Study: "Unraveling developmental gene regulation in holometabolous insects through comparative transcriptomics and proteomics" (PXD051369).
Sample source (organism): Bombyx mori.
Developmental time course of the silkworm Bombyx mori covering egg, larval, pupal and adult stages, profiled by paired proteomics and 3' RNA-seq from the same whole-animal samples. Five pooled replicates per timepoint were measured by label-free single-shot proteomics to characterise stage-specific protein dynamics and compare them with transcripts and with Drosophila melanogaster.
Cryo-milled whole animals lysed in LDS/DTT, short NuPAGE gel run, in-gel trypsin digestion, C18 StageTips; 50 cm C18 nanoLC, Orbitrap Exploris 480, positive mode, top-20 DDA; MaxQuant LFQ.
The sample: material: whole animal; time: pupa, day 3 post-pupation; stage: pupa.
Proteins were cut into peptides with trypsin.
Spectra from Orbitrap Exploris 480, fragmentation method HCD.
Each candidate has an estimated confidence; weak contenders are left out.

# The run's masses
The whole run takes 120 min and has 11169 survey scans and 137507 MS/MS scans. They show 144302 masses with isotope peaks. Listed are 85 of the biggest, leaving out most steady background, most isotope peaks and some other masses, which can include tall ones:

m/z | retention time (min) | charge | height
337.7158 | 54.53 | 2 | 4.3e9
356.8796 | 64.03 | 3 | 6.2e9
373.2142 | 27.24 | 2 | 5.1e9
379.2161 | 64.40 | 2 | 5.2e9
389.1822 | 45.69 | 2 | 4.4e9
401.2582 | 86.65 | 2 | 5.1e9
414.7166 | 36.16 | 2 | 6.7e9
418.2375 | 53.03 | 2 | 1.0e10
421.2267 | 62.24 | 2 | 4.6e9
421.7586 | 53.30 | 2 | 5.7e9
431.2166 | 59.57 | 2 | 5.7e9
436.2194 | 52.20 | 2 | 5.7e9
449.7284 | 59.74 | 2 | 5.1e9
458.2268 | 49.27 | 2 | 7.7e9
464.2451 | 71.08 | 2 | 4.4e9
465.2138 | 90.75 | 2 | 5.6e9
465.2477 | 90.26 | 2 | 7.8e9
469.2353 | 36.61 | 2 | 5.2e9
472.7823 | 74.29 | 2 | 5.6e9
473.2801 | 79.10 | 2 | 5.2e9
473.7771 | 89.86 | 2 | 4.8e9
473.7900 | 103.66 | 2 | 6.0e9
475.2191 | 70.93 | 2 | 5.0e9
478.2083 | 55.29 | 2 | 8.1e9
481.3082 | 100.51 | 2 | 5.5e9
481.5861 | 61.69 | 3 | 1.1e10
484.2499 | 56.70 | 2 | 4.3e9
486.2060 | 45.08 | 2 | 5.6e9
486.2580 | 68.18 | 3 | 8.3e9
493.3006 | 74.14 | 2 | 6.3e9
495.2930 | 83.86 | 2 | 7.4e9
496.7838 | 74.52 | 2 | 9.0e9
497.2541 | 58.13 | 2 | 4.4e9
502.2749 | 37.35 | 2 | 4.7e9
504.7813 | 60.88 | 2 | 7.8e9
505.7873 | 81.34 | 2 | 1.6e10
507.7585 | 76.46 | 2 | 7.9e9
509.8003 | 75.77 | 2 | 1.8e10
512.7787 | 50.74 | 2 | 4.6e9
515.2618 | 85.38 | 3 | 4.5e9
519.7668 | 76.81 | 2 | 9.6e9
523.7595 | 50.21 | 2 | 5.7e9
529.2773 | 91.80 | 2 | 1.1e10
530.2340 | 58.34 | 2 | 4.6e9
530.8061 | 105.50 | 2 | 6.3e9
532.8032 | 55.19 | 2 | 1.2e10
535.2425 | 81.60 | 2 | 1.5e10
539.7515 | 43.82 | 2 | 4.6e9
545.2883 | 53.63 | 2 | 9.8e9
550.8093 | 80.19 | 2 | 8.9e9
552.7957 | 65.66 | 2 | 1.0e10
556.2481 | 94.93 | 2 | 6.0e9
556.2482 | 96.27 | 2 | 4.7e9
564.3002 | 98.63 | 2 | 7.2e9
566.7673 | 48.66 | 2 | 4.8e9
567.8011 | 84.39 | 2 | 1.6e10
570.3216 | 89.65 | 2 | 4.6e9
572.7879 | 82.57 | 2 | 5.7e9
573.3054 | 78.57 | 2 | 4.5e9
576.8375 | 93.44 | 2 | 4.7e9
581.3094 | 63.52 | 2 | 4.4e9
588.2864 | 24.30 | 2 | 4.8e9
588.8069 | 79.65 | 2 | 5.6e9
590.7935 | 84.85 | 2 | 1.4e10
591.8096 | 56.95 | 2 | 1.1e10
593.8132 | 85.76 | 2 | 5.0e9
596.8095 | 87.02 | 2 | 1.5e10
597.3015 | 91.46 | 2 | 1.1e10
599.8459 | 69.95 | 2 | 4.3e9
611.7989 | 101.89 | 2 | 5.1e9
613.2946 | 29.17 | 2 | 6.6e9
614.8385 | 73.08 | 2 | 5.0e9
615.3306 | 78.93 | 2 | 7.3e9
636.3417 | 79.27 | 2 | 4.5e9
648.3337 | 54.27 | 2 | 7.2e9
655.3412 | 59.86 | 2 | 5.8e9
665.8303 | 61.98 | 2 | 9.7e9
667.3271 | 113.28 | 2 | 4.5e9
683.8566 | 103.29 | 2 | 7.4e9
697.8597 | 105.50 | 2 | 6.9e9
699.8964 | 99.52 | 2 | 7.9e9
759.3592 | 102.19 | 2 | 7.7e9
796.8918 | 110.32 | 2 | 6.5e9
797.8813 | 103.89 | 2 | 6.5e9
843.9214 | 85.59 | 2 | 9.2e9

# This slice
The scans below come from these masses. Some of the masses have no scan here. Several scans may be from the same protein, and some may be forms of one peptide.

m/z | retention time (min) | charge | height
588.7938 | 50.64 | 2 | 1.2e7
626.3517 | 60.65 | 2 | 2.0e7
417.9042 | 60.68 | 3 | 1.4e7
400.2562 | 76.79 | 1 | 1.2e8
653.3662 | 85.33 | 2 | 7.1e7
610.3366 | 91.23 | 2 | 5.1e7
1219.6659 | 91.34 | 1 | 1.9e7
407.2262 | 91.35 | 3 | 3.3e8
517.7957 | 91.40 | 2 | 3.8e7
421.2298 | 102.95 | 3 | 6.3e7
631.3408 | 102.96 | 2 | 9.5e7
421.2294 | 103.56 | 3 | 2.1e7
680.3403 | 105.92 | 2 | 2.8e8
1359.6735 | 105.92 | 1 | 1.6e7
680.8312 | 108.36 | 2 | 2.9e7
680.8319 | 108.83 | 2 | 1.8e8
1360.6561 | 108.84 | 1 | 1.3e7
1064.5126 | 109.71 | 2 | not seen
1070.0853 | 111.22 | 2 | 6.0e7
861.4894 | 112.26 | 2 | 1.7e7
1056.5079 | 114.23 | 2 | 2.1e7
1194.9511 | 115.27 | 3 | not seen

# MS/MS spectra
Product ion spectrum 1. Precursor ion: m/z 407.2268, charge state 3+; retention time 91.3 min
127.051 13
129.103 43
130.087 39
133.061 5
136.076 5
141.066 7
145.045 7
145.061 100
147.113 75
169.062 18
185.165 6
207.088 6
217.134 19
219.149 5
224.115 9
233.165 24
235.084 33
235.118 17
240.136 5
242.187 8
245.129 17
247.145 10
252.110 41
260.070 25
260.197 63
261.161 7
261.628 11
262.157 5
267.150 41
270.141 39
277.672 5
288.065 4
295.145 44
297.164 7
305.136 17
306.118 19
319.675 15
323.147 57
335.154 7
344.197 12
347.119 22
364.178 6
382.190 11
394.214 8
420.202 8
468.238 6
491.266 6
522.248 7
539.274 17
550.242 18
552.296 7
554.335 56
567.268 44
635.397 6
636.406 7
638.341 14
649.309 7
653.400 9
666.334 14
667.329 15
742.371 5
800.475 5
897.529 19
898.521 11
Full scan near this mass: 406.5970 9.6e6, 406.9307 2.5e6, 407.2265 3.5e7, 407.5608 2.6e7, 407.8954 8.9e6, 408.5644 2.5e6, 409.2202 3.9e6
Peak labels: y1 147.113 | y2 260.197 | y4 554.335 | y4 2+ 277.672 | y5 653.400 | y6 800.475 | y7 897.529 | b3 323.147 | b4 420.202 | b5 567.268 | b6 666.334 | y1-H2O 129.103 | y1-NH3 130.087 | y2-H2O 242.187 | b2-NH3 169.062 | b3-H2O 305.136 | b3-NH3 306.118 | b5-NH3 550.242 | b6-NH3 649.309 | a5 539.274 | a6 638.341 | int(PFV) 344.197 | int(HPF) 382.190 | int(FVF) 394.214 | int(PFVF) 491.266
Sequence: ANHPFVFFLK (0.99)
Source protein: Antichymotrypsin-2 (P80034)

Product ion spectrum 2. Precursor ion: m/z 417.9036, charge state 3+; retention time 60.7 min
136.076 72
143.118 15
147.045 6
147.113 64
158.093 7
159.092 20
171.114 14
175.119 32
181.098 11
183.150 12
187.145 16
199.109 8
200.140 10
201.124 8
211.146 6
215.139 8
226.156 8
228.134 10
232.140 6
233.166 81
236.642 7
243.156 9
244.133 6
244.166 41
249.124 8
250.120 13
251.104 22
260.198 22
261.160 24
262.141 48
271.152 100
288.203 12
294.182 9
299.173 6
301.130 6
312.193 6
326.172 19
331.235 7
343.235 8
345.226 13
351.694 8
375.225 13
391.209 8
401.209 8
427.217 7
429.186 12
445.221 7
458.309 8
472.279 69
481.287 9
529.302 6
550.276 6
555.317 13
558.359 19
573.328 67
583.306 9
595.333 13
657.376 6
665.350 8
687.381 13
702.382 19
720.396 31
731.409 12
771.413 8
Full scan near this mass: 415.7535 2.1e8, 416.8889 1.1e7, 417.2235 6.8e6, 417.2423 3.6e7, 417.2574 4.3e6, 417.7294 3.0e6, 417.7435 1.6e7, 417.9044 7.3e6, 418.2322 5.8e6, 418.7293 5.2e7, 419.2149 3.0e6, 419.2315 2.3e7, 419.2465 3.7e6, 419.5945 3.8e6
Peak labels: y1 147.113 | y2 244.166 | y3 343.235 | y5 657.376 | y6 771.413 | b2 271.152 | b4 481.287 | b5 595.333 | b6 2+ 391.209 | y2-H2O 226.156 | b4-H2O 2+ 232.140 | a2 243.156 | int(NWQ) 429.186 | Imm-W 159.092
Sequence: RNPLNWQVPK (0.99)
Source protein: Signal peptidase complex subunit 1 (101738101, A0A8R1WL08)

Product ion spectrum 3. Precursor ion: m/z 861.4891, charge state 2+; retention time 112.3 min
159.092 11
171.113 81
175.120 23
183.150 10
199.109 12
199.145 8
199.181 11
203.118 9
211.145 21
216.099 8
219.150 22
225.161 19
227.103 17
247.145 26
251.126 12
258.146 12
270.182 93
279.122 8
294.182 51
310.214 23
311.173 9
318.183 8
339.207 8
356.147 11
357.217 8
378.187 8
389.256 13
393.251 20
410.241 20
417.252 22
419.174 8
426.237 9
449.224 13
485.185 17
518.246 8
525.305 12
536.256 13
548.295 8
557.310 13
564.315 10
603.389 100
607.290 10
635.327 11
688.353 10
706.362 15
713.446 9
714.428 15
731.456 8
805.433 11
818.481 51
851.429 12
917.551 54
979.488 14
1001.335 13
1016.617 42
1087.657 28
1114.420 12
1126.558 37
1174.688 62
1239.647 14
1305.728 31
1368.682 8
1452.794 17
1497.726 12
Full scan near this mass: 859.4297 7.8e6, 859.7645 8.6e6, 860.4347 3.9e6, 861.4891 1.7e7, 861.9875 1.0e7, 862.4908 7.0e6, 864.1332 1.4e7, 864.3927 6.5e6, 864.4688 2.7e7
Peak labels: y2 294.182 | y3 393.251 | y5 603.389 | y7 818.481 | y8 917.551 | y9 1016.617 | y10 1087.657 | y11 1174.688 | y12 1305.728 | y13 1452.794 | b2 171.113 | b3 270.182 | b4 417.252 | b5 548.295 | b6 635.327 | b7 706.362 | b8 805.433 | y6-NH3 714.428 | b7-H2O 688.353 | a4 389.256 | int(PL-CO) 183.150 | int(VV) 199.145 | int(PL) 211.145 | int(SQ) 216.099 | int(VF-CO) 219.150 | int(VF) 247.145 | int(SAV) 258.146 | int(PLV) 310.214 | int(QPL) 339.207 | int(SAVV) 357.217 | int(VFM) 378.187 | int(SQPL) 426.237
Sequence: AVVFMSAVVSQPLVFK (0.99)
Source protein: Antichymotrypsin-2 (P80034)

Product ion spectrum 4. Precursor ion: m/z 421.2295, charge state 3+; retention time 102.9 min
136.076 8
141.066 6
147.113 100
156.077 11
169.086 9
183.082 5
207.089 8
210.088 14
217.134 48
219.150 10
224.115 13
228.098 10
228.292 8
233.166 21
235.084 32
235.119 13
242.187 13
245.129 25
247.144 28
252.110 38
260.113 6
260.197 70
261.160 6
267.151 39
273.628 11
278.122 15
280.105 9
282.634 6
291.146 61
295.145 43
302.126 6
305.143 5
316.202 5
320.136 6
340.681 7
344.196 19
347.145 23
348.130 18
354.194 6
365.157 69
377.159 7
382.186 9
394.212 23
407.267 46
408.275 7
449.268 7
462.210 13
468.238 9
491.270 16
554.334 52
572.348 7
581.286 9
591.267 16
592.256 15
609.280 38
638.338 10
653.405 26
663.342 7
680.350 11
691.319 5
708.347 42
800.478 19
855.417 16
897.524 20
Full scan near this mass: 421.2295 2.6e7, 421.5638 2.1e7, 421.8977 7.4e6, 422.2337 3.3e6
Against scan 1, the neutral mass is about 42.01 Da heavier. Shared peaks include that scan's y1, y2, y4, y5, y6 and y7. Shifted by that mass: scan 1's b3 to 365.157, b4 to 462.210, b5 to 609.280, b6 to 708.347.
Peak labels: y1 147.113 | y2 260.197 | y3 407.267 | y4 554.334 | y5 653.405 | y6 800.478 | y7 897.524 | y7 2+ 449.268 | b2 228.098 | b3 365.157 | b3 2+ 183.082 | b4 462.210 | b5 609.280 | b5 2+ 305.143 | b6 708.347 | b7 855.417 | y2-H2O 242.187 | b2-H2O 210.088 | b3-H2O 347.145 | b3-NH3 348.130 | b5-H2O 591.267 | b5-NH3 592.256 | b6-NH3 691.319 | a5 581.286 | a6 680.350 | int(PF-CO) 217.134 | int(FV-CO) 219.150 | int(NH-CO) 224.115 | int(FL-CO) 233.166 | int(HP) 235.119 | int(PF) 245.129 | int(FV) 247.144 | int(NH) 252.110 | int(FL) 261.160 | int(FF-CO) 267.151 | int(FF) 295.145 | int(PFV) 344.196 | int(HPF) 382.186 | int(FVF) 394.212 | int(PFVF) 491.270 | int(PFVFF) 638.338
Sequence: [Acetyl]-ANHPFVFFLK (0.80)
Source protein: Antichymotrypsin-2 (P80034), if the peptide is right

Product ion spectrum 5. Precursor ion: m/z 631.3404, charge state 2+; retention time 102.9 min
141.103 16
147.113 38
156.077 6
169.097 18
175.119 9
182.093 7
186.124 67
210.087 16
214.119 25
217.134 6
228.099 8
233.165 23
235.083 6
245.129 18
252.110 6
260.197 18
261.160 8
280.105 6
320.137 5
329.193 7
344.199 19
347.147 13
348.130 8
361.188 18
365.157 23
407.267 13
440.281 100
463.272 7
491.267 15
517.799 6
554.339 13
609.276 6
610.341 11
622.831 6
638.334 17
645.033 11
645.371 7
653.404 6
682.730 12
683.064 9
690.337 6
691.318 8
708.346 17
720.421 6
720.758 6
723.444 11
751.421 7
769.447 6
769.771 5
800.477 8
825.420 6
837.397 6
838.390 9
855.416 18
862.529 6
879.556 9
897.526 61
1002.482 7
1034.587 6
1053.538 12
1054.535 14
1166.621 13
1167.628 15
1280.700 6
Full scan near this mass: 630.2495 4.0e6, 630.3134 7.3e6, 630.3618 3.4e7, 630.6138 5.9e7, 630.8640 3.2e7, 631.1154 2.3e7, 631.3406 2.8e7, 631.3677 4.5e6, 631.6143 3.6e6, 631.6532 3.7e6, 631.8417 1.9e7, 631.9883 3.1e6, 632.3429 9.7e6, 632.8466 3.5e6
Against scan 1, the neutral mass is about 42.01 Da heavier. The peaks in common include scan 1's y1, y2, y4, y5, y6 and y7. Moved by the same mass: that scan's b3 to 365.157, b5 to 609.276, b6 to 708.346.
Peak labels: y1 147.113 | y2 260.197 | y3 407.267 | y4 554.339 | y5 653.404 | y6 800.477 | y7 897.526 | y8 1034.587 | y8 2+ 517.799 | b2 228.099 | b3 365.157 | b5 609.276 | b6 708.346 | b7 855.416 | b8 1002.482 | b2-H2O 210.087 | b3-H2O 347.147 | b3-NH3 348.130 | b6-H2O 690.337 | b6-NH3 691.318 | b7-H2O 837.397 | b7-NH3 838.390 | precursor-NH3 2+ 622.831 | int(PFV) 344.199 | int(PFVF) 491.267 | int(PFVFF) 638.334 | int(PFVFFL) 751.421
Sequence: [Acetyl]-ANHPFVFFLK (0.65)
Source protein: Antichymotrypsin-2 (P80034), if the peptide is right

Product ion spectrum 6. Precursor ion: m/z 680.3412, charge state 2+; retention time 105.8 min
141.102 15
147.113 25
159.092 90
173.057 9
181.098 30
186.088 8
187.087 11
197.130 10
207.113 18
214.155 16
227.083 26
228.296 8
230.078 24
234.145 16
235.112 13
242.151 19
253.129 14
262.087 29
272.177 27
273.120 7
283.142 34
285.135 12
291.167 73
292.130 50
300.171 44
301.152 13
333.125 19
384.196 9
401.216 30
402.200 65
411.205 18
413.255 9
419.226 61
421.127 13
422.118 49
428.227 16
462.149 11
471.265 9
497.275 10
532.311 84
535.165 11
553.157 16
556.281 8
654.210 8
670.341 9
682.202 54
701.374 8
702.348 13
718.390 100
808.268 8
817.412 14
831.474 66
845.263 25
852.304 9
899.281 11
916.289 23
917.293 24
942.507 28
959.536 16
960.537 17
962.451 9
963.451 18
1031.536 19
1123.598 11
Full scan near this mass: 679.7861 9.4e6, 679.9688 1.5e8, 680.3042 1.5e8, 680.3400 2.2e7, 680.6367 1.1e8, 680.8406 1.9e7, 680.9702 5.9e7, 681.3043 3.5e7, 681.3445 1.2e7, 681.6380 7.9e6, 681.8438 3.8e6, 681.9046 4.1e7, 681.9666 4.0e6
Peak labels: y2 253.129 | y5 556.281 | y6 670.341 | y7 817.412 | y9 1031.536 | b2 173.057 | b3 230.078
Sequence: GDGVTLFNGVFHP (0.90)
Source protein: Antichymotrypsin-2 (P80034)
Probable second peptide in the scan: M[Oxidation]NC[Carbamidomethyl]MEYAYQLWLQGSK (3+), giving y1 147.113 | y2 234.145 | b2 262.087 | y3 291.167 | y4 419.226 | b3 422.118 | y5 532.311 | b4 553.157 | b5 682.202 | y6 718.390 | y7 831.474 | b6 845.263 | y8 959.536

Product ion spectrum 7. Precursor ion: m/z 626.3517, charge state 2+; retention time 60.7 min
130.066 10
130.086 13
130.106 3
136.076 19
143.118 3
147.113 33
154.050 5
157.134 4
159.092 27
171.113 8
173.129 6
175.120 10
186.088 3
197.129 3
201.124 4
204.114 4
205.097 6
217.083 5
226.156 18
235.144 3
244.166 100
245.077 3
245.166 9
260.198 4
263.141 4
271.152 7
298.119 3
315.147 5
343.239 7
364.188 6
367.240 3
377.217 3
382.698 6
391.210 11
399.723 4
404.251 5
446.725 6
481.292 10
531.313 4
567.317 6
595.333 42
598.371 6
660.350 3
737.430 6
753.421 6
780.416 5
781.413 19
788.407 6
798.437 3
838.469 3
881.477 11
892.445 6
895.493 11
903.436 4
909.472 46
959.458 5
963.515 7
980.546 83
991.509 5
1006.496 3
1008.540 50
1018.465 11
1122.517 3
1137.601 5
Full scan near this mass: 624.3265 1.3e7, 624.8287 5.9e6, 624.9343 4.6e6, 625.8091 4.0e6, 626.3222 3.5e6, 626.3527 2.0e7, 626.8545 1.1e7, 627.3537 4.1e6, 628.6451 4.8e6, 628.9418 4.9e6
The same neutral mass as scan 2, in a different charge state and at about the same time. Recurring here: scan 2's b2, b4, b5, b6 2+, y1, y2 and y3.
Peak labels: y1 147.113 | y2 244.166 | y3 343.239 | b2 271.152 | b4 481.292 | b5 595.333 | b6 781.413 | b6 2+ 391.210 | b7 909.472 | b8 1008.540 | y1-NH3 130.086 | y2-H2O 226.156 | b6-NH3 2+ 382.698 | b7-NH3 892.445 | b7-NH3 2+ 446.725 | b8-NH3 991.509 | a6 753.421 | a7 881.477 | a8 980.546 | int(VP) 197.129 | int(WQ) 315.147 | Imm-W 159.092
Sequence: RNPLNWQVPK (0.99)
Source protein: Signal peptidase complex subunit 1 (101738101, A0A8R1WL08)
Probable second peptide in the scan: SM[Oxidation]DDGAEGLWR (2+), giving y1 175.120 | y5 660.350 | y7 788.407 | y8 903.436 | y9 1018.465

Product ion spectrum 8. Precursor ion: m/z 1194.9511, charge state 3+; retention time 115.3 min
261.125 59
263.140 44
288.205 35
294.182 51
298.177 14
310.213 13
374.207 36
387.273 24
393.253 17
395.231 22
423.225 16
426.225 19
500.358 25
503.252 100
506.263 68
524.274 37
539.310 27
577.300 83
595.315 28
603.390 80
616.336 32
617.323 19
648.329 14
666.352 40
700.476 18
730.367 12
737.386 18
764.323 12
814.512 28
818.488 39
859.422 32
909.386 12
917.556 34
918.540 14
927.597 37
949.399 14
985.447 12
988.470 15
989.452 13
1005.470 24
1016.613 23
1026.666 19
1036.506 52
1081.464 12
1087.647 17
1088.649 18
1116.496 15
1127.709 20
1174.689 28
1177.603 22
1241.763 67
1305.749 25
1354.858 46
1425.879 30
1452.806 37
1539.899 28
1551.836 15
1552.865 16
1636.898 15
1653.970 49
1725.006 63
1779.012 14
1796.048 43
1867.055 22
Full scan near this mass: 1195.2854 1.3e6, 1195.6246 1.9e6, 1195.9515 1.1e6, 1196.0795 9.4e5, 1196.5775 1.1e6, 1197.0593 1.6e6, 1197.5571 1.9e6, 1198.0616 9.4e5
Relative to scan 3, the neutral mass is about 1860.87 Da heavier. Recurring here: scan 3's y5, y7, y8, y9, y10, y11, y12 and y13.
Peak labels: y2 294.182 | y3 393.253 | y5 603.390 | y7 818.488 | y8 917.556 | y9 1016.613 | y10 1087.647 | y11 1174.689 | y12 1305.749 | y13 1452.806 | y14 1551.836 | b2 261.125 | b3 374.207 | b4 503.252 | b5 616.336 | b6 730.367 | b7 859.422 | b8 988.470 | int(PLV) 310.213 | y10 isotope 1088.649
Sequence: [Acetyl]-AFIEINEEGAEAAAANAFAVVFMSAVVSQPLVFK (0.90)
Source protein: Antichymotrypsin-2 (P80034)

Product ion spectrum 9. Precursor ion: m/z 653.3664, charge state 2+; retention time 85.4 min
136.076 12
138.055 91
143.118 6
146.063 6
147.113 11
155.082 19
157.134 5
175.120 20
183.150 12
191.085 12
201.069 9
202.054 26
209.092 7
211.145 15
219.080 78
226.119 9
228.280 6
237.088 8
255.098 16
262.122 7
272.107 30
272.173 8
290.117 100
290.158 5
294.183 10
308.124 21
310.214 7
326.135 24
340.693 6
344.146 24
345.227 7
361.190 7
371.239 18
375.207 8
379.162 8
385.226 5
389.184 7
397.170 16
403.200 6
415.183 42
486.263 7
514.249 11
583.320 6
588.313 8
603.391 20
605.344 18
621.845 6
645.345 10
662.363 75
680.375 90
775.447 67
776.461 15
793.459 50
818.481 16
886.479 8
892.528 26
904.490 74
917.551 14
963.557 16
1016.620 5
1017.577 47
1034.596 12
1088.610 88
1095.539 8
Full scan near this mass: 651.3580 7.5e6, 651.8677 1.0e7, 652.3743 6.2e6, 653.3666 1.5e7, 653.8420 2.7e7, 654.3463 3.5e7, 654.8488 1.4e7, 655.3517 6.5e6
Compared with scan 3, this peptide measures about 416.25 Da lighter. The peaks in common include scan 3's y2, y5, y7, y8 and y9. Moved by the same mass: that scan's b6 to 219.080 (b2 here), b7 to 290.117 (b3 here), b8 to 389.184 (b4 here).
Peak labels: y1 147.113 | y2 294.183 | y5 603.391 | y7 818.481 | y8 917.551 | y9 1016.620 | b2 219.080 | b3 290.117 | b4 389.184 | b2-H2O 201.069 | b3-H2O 272.107 | a2 191.085 | a3 262.122 | a4 361.190 | int(PLV) 310.214
Sequence: MSAVVSQPLVFK (0.99)
Source protein: Antichymotrypsin-2 (P80034)

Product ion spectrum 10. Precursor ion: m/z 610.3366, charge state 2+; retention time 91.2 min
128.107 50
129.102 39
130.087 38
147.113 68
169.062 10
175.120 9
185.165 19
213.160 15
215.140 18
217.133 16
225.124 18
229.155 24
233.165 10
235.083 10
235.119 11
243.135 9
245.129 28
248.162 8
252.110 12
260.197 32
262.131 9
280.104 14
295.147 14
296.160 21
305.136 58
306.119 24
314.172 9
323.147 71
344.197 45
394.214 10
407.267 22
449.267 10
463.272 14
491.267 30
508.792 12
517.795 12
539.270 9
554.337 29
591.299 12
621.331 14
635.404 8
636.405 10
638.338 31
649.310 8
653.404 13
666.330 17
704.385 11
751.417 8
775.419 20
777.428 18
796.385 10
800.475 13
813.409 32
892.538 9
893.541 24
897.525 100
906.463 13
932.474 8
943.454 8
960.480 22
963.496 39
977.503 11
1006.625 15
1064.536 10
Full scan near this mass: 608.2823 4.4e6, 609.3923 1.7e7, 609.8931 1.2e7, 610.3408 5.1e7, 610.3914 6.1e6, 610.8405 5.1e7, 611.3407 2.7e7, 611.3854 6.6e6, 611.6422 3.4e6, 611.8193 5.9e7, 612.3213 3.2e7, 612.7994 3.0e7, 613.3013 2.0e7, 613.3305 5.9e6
The same neutral mass as scan 1, at another charge and at about the same time. Recurring here: scan 1's b3, b6, y1, y2, y4, y5, y6 and y7.
Peak labels: y1 147.113 | y2 260.197 | y3 407.267 | y4 554.337 | y5 653.404 | y6 800.475 | y7 897.525 | y7 2+ 449.267 | y8 2+ 517.795 | b3 323.147 | b6 666.330 | b7 813.409 | b8 960.480 | y1-H2O 129.102 | y1-NH3 130.087 | b2-NH3 169.062 | b3-H2O 305.136 | b3-NH3 306.119 | b6-NH3 649.310 | b7-NH3 796.385 | b8-NH3 943.454 | a8 932.474 | int(PF-CO) 217.133 | int(HP) 235.119 | int(PF) 245.129 | int(NH) 252.110 | int(FF) 295.147 | int(PFV) 344.197 | int(FVF) 394.214 | int(PFVF) 491.267 | int(PFVFF) 638.338 | int(PFVFFL) 751.417
Sequence: ANHPFVFFLK (0.99)
Source protein: Antichymotrypsin-2 (P80034)

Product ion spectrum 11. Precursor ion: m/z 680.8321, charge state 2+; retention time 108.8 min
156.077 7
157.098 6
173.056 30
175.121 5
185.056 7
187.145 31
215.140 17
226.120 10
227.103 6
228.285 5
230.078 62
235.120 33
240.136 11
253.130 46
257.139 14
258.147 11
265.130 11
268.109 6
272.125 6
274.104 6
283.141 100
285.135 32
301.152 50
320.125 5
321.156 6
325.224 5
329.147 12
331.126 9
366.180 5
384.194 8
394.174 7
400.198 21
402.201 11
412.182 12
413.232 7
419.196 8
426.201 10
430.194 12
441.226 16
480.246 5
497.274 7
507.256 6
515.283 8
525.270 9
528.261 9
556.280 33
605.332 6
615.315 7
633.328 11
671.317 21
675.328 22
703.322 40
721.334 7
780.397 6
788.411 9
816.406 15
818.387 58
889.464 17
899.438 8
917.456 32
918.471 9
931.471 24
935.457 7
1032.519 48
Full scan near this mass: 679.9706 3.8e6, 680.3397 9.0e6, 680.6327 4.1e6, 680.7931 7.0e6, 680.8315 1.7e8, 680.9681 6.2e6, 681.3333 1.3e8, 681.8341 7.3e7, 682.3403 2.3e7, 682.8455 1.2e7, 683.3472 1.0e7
Relative to scan 6, the neutral mass is about 0.98 Da heavier. The peaks in common include that scan's b2, b3 and y2. Shifted by that mass: that scan's y6 to 671.317, y7 to 818.387, y9 to 1032.519.
Peak labels: y2 253.130 | y3 400.198 | y6 671.317 | y7 818.387 | y8 931.471 | y9 1032.519 | b2 173.056 | b3 230.078 | b4 329.147 | b5 430.194 | y2-H2O 235.120 | b5-H2O 412.182 | b6-H2O 525.270 | a4 301.152 | a5 402.201 | int(GVT-H2O) 240.136 | int(GVT) 258.147 | int(DGV) 272.125 | int(FN[Deamidated]G) 320.125 | int(FN[Deamidated]GV) 419.196 | int(GVFH) 441.226
Sequence: GDGVTLFN[Deamidated]GVFHP (0.99)
Source protein: Antichymotrypsin-2 (P80034)

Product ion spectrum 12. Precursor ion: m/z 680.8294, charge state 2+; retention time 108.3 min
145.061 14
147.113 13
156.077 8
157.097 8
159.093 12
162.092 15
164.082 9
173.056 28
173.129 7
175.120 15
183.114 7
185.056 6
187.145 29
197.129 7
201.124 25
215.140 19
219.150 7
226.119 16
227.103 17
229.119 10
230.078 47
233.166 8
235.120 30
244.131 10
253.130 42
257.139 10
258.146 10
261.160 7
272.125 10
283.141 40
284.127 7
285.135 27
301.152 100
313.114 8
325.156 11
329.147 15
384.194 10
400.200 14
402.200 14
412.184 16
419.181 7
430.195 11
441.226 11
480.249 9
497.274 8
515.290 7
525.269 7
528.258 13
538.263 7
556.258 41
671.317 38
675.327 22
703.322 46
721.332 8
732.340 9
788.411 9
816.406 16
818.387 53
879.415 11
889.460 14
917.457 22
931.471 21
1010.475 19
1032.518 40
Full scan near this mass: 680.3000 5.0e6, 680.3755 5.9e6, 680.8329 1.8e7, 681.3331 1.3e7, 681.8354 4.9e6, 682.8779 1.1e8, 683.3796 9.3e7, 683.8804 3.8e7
The same precursor as scan 11. The peaks in common include scan 11's b4, b5, y2, y3, y6, y7, y8 and y9.
Peak labels: y2 253.130 | y3 400.200 | y6 671.317 | y7 818.387 | y8 931.471 | y9 1032.518 | b2 173.056 | b3 230.078 | b4 329.147 | b5 430.195 | y2-H2O 235.120 | b5-H2O 412.184 | b6-H2O 525.269 | a2 145.061 | a4 301.152 | a5 402.200 | int(GVT) 258.146 | int(DGV) 272.125 | int(GVFH) 441.226
Sequence: GDGVTLFN[Deamidated]GVFHP (0.95)
Source protein: Antichymotrypsin-2 (P80034)

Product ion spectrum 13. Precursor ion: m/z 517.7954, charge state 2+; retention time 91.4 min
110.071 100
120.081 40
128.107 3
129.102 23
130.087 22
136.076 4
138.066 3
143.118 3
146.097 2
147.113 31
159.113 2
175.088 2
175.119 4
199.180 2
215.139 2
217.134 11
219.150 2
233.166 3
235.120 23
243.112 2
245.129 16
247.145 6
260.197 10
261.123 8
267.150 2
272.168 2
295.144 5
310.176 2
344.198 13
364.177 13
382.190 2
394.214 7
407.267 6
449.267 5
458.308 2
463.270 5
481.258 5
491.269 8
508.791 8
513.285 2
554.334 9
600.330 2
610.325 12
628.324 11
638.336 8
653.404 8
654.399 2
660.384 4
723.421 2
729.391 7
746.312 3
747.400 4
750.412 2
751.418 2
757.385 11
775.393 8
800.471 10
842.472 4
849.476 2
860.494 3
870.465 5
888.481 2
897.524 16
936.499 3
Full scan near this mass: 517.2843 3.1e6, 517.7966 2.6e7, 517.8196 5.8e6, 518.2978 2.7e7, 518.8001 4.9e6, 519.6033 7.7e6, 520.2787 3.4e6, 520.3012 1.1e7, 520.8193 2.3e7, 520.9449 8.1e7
Against scan 1, this peptide measures about 185.08 Da lighter. Recurring here: scan 1's y1, y2, y4, y5, y6 and y7. Moved by the same mass: that scan's b4 to 235.120 (b2 here), b5 to 382.190 (b3 here), b6 to 481.258 (b4 here).
Peak labels: y1 147.113 | y2 260.197 | y3 407.267 | y4 554.334 | y5 653.404 | y6 800.471 | y7 897.524 | y7 2+ 449.267 | b2 235.120 | b3 382.190 | b4 481.258 | b5 628.324 | b6 775.393 | b7 888.481 | y1-H2O 129.102 | y1-NH3 130.087 | b3-H2O 364.177 | b6-H2O 757.385 | b7-H2O 870.465 | a5 600.330 | a6 747.400 | precursor-H2O 2+ 508.791 | int(PF-CO) 217.134 | int(FV-CO) 219.150 | int(PF) 245.129 | int(FV) 247.145 | int(FF-CO) 267.150 | int(FF) 295.144 | int(PFV) 344.198 | int(FVF) 394.214 | int(PFVF) 491.269 | int(PFVFF) 638.336 | int(PFVFFL) 751.418 | Imm-H 110.071 | Imm-F 120.081
Sequence: HPFVFFLK (0.99)
Source protein: Antichymotrypsin-2 (P80034)

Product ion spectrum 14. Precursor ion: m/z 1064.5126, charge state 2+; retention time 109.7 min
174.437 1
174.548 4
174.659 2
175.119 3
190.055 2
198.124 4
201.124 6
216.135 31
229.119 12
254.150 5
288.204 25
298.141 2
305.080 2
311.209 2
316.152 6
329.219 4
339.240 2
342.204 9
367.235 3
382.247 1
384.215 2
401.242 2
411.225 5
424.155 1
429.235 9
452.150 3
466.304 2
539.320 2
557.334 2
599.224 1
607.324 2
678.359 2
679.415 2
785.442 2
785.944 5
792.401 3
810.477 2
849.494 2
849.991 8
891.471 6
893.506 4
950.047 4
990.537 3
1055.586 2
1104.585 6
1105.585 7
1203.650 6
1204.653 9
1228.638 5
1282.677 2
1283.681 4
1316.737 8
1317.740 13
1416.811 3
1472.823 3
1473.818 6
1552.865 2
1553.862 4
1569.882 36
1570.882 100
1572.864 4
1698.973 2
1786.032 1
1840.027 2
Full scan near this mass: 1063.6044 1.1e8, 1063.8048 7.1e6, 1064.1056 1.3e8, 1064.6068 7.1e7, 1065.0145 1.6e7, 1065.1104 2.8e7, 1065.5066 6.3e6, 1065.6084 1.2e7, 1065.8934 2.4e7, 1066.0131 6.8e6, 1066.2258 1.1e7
Peak labels: y11 1228.638 | b1 190.055 | b2 305.080 | b3 452.150 | b4 599.224 | y2-NH3 201.124 | a3 424.155
Sequence: [Acetyl]-M[Oxidation]DFFTSIPTHIDYVGQAK (0.90)
Source protein: Signal peptidase complex subunit 1 (101738101, A0A8R1WL08)
Probable second peptide in the scan: IDLSKPGVIVNVVNAGFDLR (2+), giving y1 175.119 | b2 229.119 | y2 288.204 | b3 342.204 | b4 429.235 | b5 557.334 | y5 607.324 | y6 678.359 | y7 792.401 | b8 810.477 | y8 891.471 | y9 990.537 | y10 1104.585 | y11 1203.650 | y12 1316.737 | y14 1472.823 | y15 1569.882

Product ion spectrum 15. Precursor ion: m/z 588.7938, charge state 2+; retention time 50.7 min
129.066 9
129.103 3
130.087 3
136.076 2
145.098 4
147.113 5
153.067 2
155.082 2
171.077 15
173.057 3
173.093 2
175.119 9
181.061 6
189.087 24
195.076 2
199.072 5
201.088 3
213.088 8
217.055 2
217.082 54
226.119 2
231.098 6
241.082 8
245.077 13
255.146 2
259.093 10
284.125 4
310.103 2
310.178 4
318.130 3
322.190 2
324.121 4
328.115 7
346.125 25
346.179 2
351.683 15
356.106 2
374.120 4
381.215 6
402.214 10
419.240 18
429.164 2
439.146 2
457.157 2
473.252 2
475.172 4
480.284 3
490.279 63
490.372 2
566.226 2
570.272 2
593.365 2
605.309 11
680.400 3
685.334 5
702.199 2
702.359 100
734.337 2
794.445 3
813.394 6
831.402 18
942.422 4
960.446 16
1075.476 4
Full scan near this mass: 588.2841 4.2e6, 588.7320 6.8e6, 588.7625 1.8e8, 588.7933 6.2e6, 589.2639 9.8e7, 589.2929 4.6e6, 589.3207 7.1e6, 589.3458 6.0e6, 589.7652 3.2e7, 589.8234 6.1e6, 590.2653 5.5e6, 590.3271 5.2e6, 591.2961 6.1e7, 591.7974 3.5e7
Peak labels: no assignments
Sequence: no reliable match
Seems to contain ions of: TDEEPDAPFR (2+), giving y1 175.119 | b2 217.082 | y2 322.190 | b3 346.125 | y3 419.240 | y4 490.279 | y5 605.309 | y6 702.359 | y7 831.402 | y8 960.446 | y9 1075.476

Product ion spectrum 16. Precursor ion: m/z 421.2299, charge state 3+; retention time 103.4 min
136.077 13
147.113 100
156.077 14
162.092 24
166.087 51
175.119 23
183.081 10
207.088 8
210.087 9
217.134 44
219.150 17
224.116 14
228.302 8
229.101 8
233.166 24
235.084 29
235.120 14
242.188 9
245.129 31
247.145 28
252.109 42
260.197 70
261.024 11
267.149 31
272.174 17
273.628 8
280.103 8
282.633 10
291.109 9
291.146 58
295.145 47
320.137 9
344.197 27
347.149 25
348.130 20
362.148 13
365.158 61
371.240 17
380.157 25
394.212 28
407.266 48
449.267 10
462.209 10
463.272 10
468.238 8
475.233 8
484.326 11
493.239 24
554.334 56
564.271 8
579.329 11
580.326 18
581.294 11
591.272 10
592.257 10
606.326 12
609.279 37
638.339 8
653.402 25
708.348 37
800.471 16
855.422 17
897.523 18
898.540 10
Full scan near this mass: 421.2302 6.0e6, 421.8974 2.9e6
Relative to scan 10, the neutral mass is about 42.01 Da heavier. Shared peaks include scan 10's y1, y2, y3, y4, y5, y6, y7 and y7 2+. Moved by the same mass: scan 10's b3 to 365.158, b6 to 708.348, b7 to 855.422.
Peak labels: y1 147.113 | y2 260.197 | y3 407.266 | y4 554.334 | y5 653.402 | y6 800.471 | y7 897.523 | y7 2+ 449.267 | b3 365.158 | b3 2+ 183.081 | b4 462.209 | b5 609.279 | b6 708.348 | b7 855.422 | y2-H2O 242.188 | b2-H2O 210.087 | b3-H2O 347.149 | b3-NH3 348.130 | b5-H2O 591.272 | b5-NH3 592.257 | int(PF-CO) 217.134 | int(FV-CO) 219.150 | int(NH-CO) 224.116 | int(HP) 235.120 | int(PF) 245.129 | int(FV) 247.145 | int(NH) 252.109 | int(FF-CO) 267.149 | int(FF) 295.145 | int(PFV) 344.197 | int(FVF) 394.212 | int(PFVFF) 638.339
Sequence: [Acetyl]-ANHPFVFFLK (0.80)
Source protein: Antichymotrypsin-2 (P80034), if the peptide is right

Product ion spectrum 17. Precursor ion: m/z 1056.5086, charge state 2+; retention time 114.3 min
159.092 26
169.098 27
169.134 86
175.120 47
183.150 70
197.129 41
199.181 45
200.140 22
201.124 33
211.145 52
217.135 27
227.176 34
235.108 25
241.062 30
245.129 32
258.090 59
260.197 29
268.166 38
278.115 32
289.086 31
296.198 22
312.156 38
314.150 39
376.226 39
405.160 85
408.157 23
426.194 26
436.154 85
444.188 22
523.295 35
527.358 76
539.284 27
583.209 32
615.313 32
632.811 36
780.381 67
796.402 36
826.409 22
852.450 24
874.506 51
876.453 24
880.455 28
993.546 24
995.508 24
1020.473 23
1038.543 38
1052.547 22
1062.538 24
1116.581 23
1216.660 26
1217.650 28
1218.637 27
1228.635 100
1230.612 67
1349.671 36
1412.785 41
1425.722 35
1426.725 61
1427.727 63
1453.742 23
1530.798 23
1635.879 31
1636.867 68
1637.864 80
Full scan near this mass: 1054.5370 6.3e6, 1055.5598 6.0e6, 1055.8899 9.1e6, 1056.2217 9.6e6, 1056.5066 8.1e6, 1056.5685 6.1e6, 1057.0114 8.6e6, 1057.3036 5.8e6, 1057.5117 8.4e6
Peak labels: y7 780.381 | y11 1228.635 | b2 289.086 | b3 436.154 | y2-H2O 200.140 | y2-NH3 201.124 | y8-NH3 876.453 | a3 408.157
Sequence: [Acetyl]-MDFFTSIPTHIDYVGQAK (0.60)
Source protein: Signal peptidase complex subunit 1 (101738101, A0A8R1WL08), if the peptide is right

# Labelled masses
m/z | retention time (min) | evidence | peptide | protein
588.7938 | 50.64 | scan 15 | unassigned | -
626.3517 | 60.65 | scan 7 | RNPLNWQVPK | Signal peptidase complex subunit 1 (A0A8R1WL08)
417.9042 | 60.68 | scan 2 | RNPLNWQVPK | Signal peptidase complex subunit 1 (A0A8R1WL08)
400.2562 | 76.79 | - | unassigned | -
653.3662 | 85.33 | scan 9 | MSAVVSQPLVFK | Antichymotrypsin-2 (P80034)
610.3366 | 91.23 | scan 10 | ANHPFVFFLK | Antichymotrypsin-2 (P80034)
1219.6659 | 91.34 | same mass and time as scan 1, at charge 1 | ANHPFVFFLK | Antichymotrypsin-2 (P80034)
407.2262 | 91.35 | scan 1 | ANHPFVFFLK | Antichymotrypsin-2 (P80034)
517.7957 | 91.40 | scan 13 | HPFVFFLK | Antichymotrypsin-2 (P80034)
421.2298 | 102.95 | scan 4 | [Acetyl]-ANHPFVFFLK (uncertain) | Antichymotrypsin-2 (P80034), if the peptide is right
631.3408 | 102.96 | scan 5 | [Acetyl]-ANHPFVFFLK (uncertain) | Antichymotrypsin-2 (P80034), if the peptide is right
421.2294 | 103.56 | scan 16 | [Acetyl]-ANHPFVFFLK (uncertain) | Antichymotrypsin-2 (P80034), if the peptide is right
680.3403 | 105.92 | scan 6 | GDGVTLFNGVFHP | Antichymotrypsin-2 (P80034)
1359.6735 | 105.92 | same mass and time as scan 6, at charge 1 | GDGVTLFNGVFHP | Antichymotrypsin-2 (P80034)
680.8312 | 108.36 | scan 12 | GDGVTLFN[Deamidated]GVFHP | Antichymotrypsin-2 (P80034)
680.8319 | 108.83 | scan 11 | GDGVTLFN[Deamidated]GVFHP | Antichymotrypsin-2 (P80034)
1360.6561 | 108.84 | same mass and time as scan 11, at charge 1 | GDGVTLFN[Deamidated]GVFHP | Antichymotrypsin-2 (P80034)
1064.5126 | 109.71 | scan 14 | [Acetyl]-M[Oxidation]DFFTSIPTHIDYVGQAK | Signal peptidase complex subunit 1 (A0A8R1WL08)
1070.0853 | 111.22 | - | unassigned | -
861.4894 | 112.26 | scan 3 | AVVFMSAVVSQPLVFK | Antichymotrypsin-2 (P80034)
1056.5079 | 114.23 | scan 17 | [Acetyl]-MDFFTSIPTHIDYVGQAK (uncertain) | Signal peptidase complex subunit 1 (A0A8R1WL08), if the peptide is right
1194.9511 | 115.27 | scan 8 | [Acetyl]-AFIEINEEGAEAAAANAFAVVFMSAVVSQPLVFK | Antichymotrypsin-2 (P80034)

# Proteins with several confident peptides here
- Scans 1, 3, 6, 8, 9, 10, 11, 12 and 13: 6 peptides of Antichymotrypsin-2 (P80034). These scans cover residues 319-375 of its 375 residues. Scans 4, 5 and 16 may belong here too.
- Scans 2, 7 and 14: 2 peptides of Signal peptidase complex subunit 1 (101738101, A0A8R1WL08). These scans cover residues 1-18 and 71-80 of its 93 residues. Scan 17 may belong here too.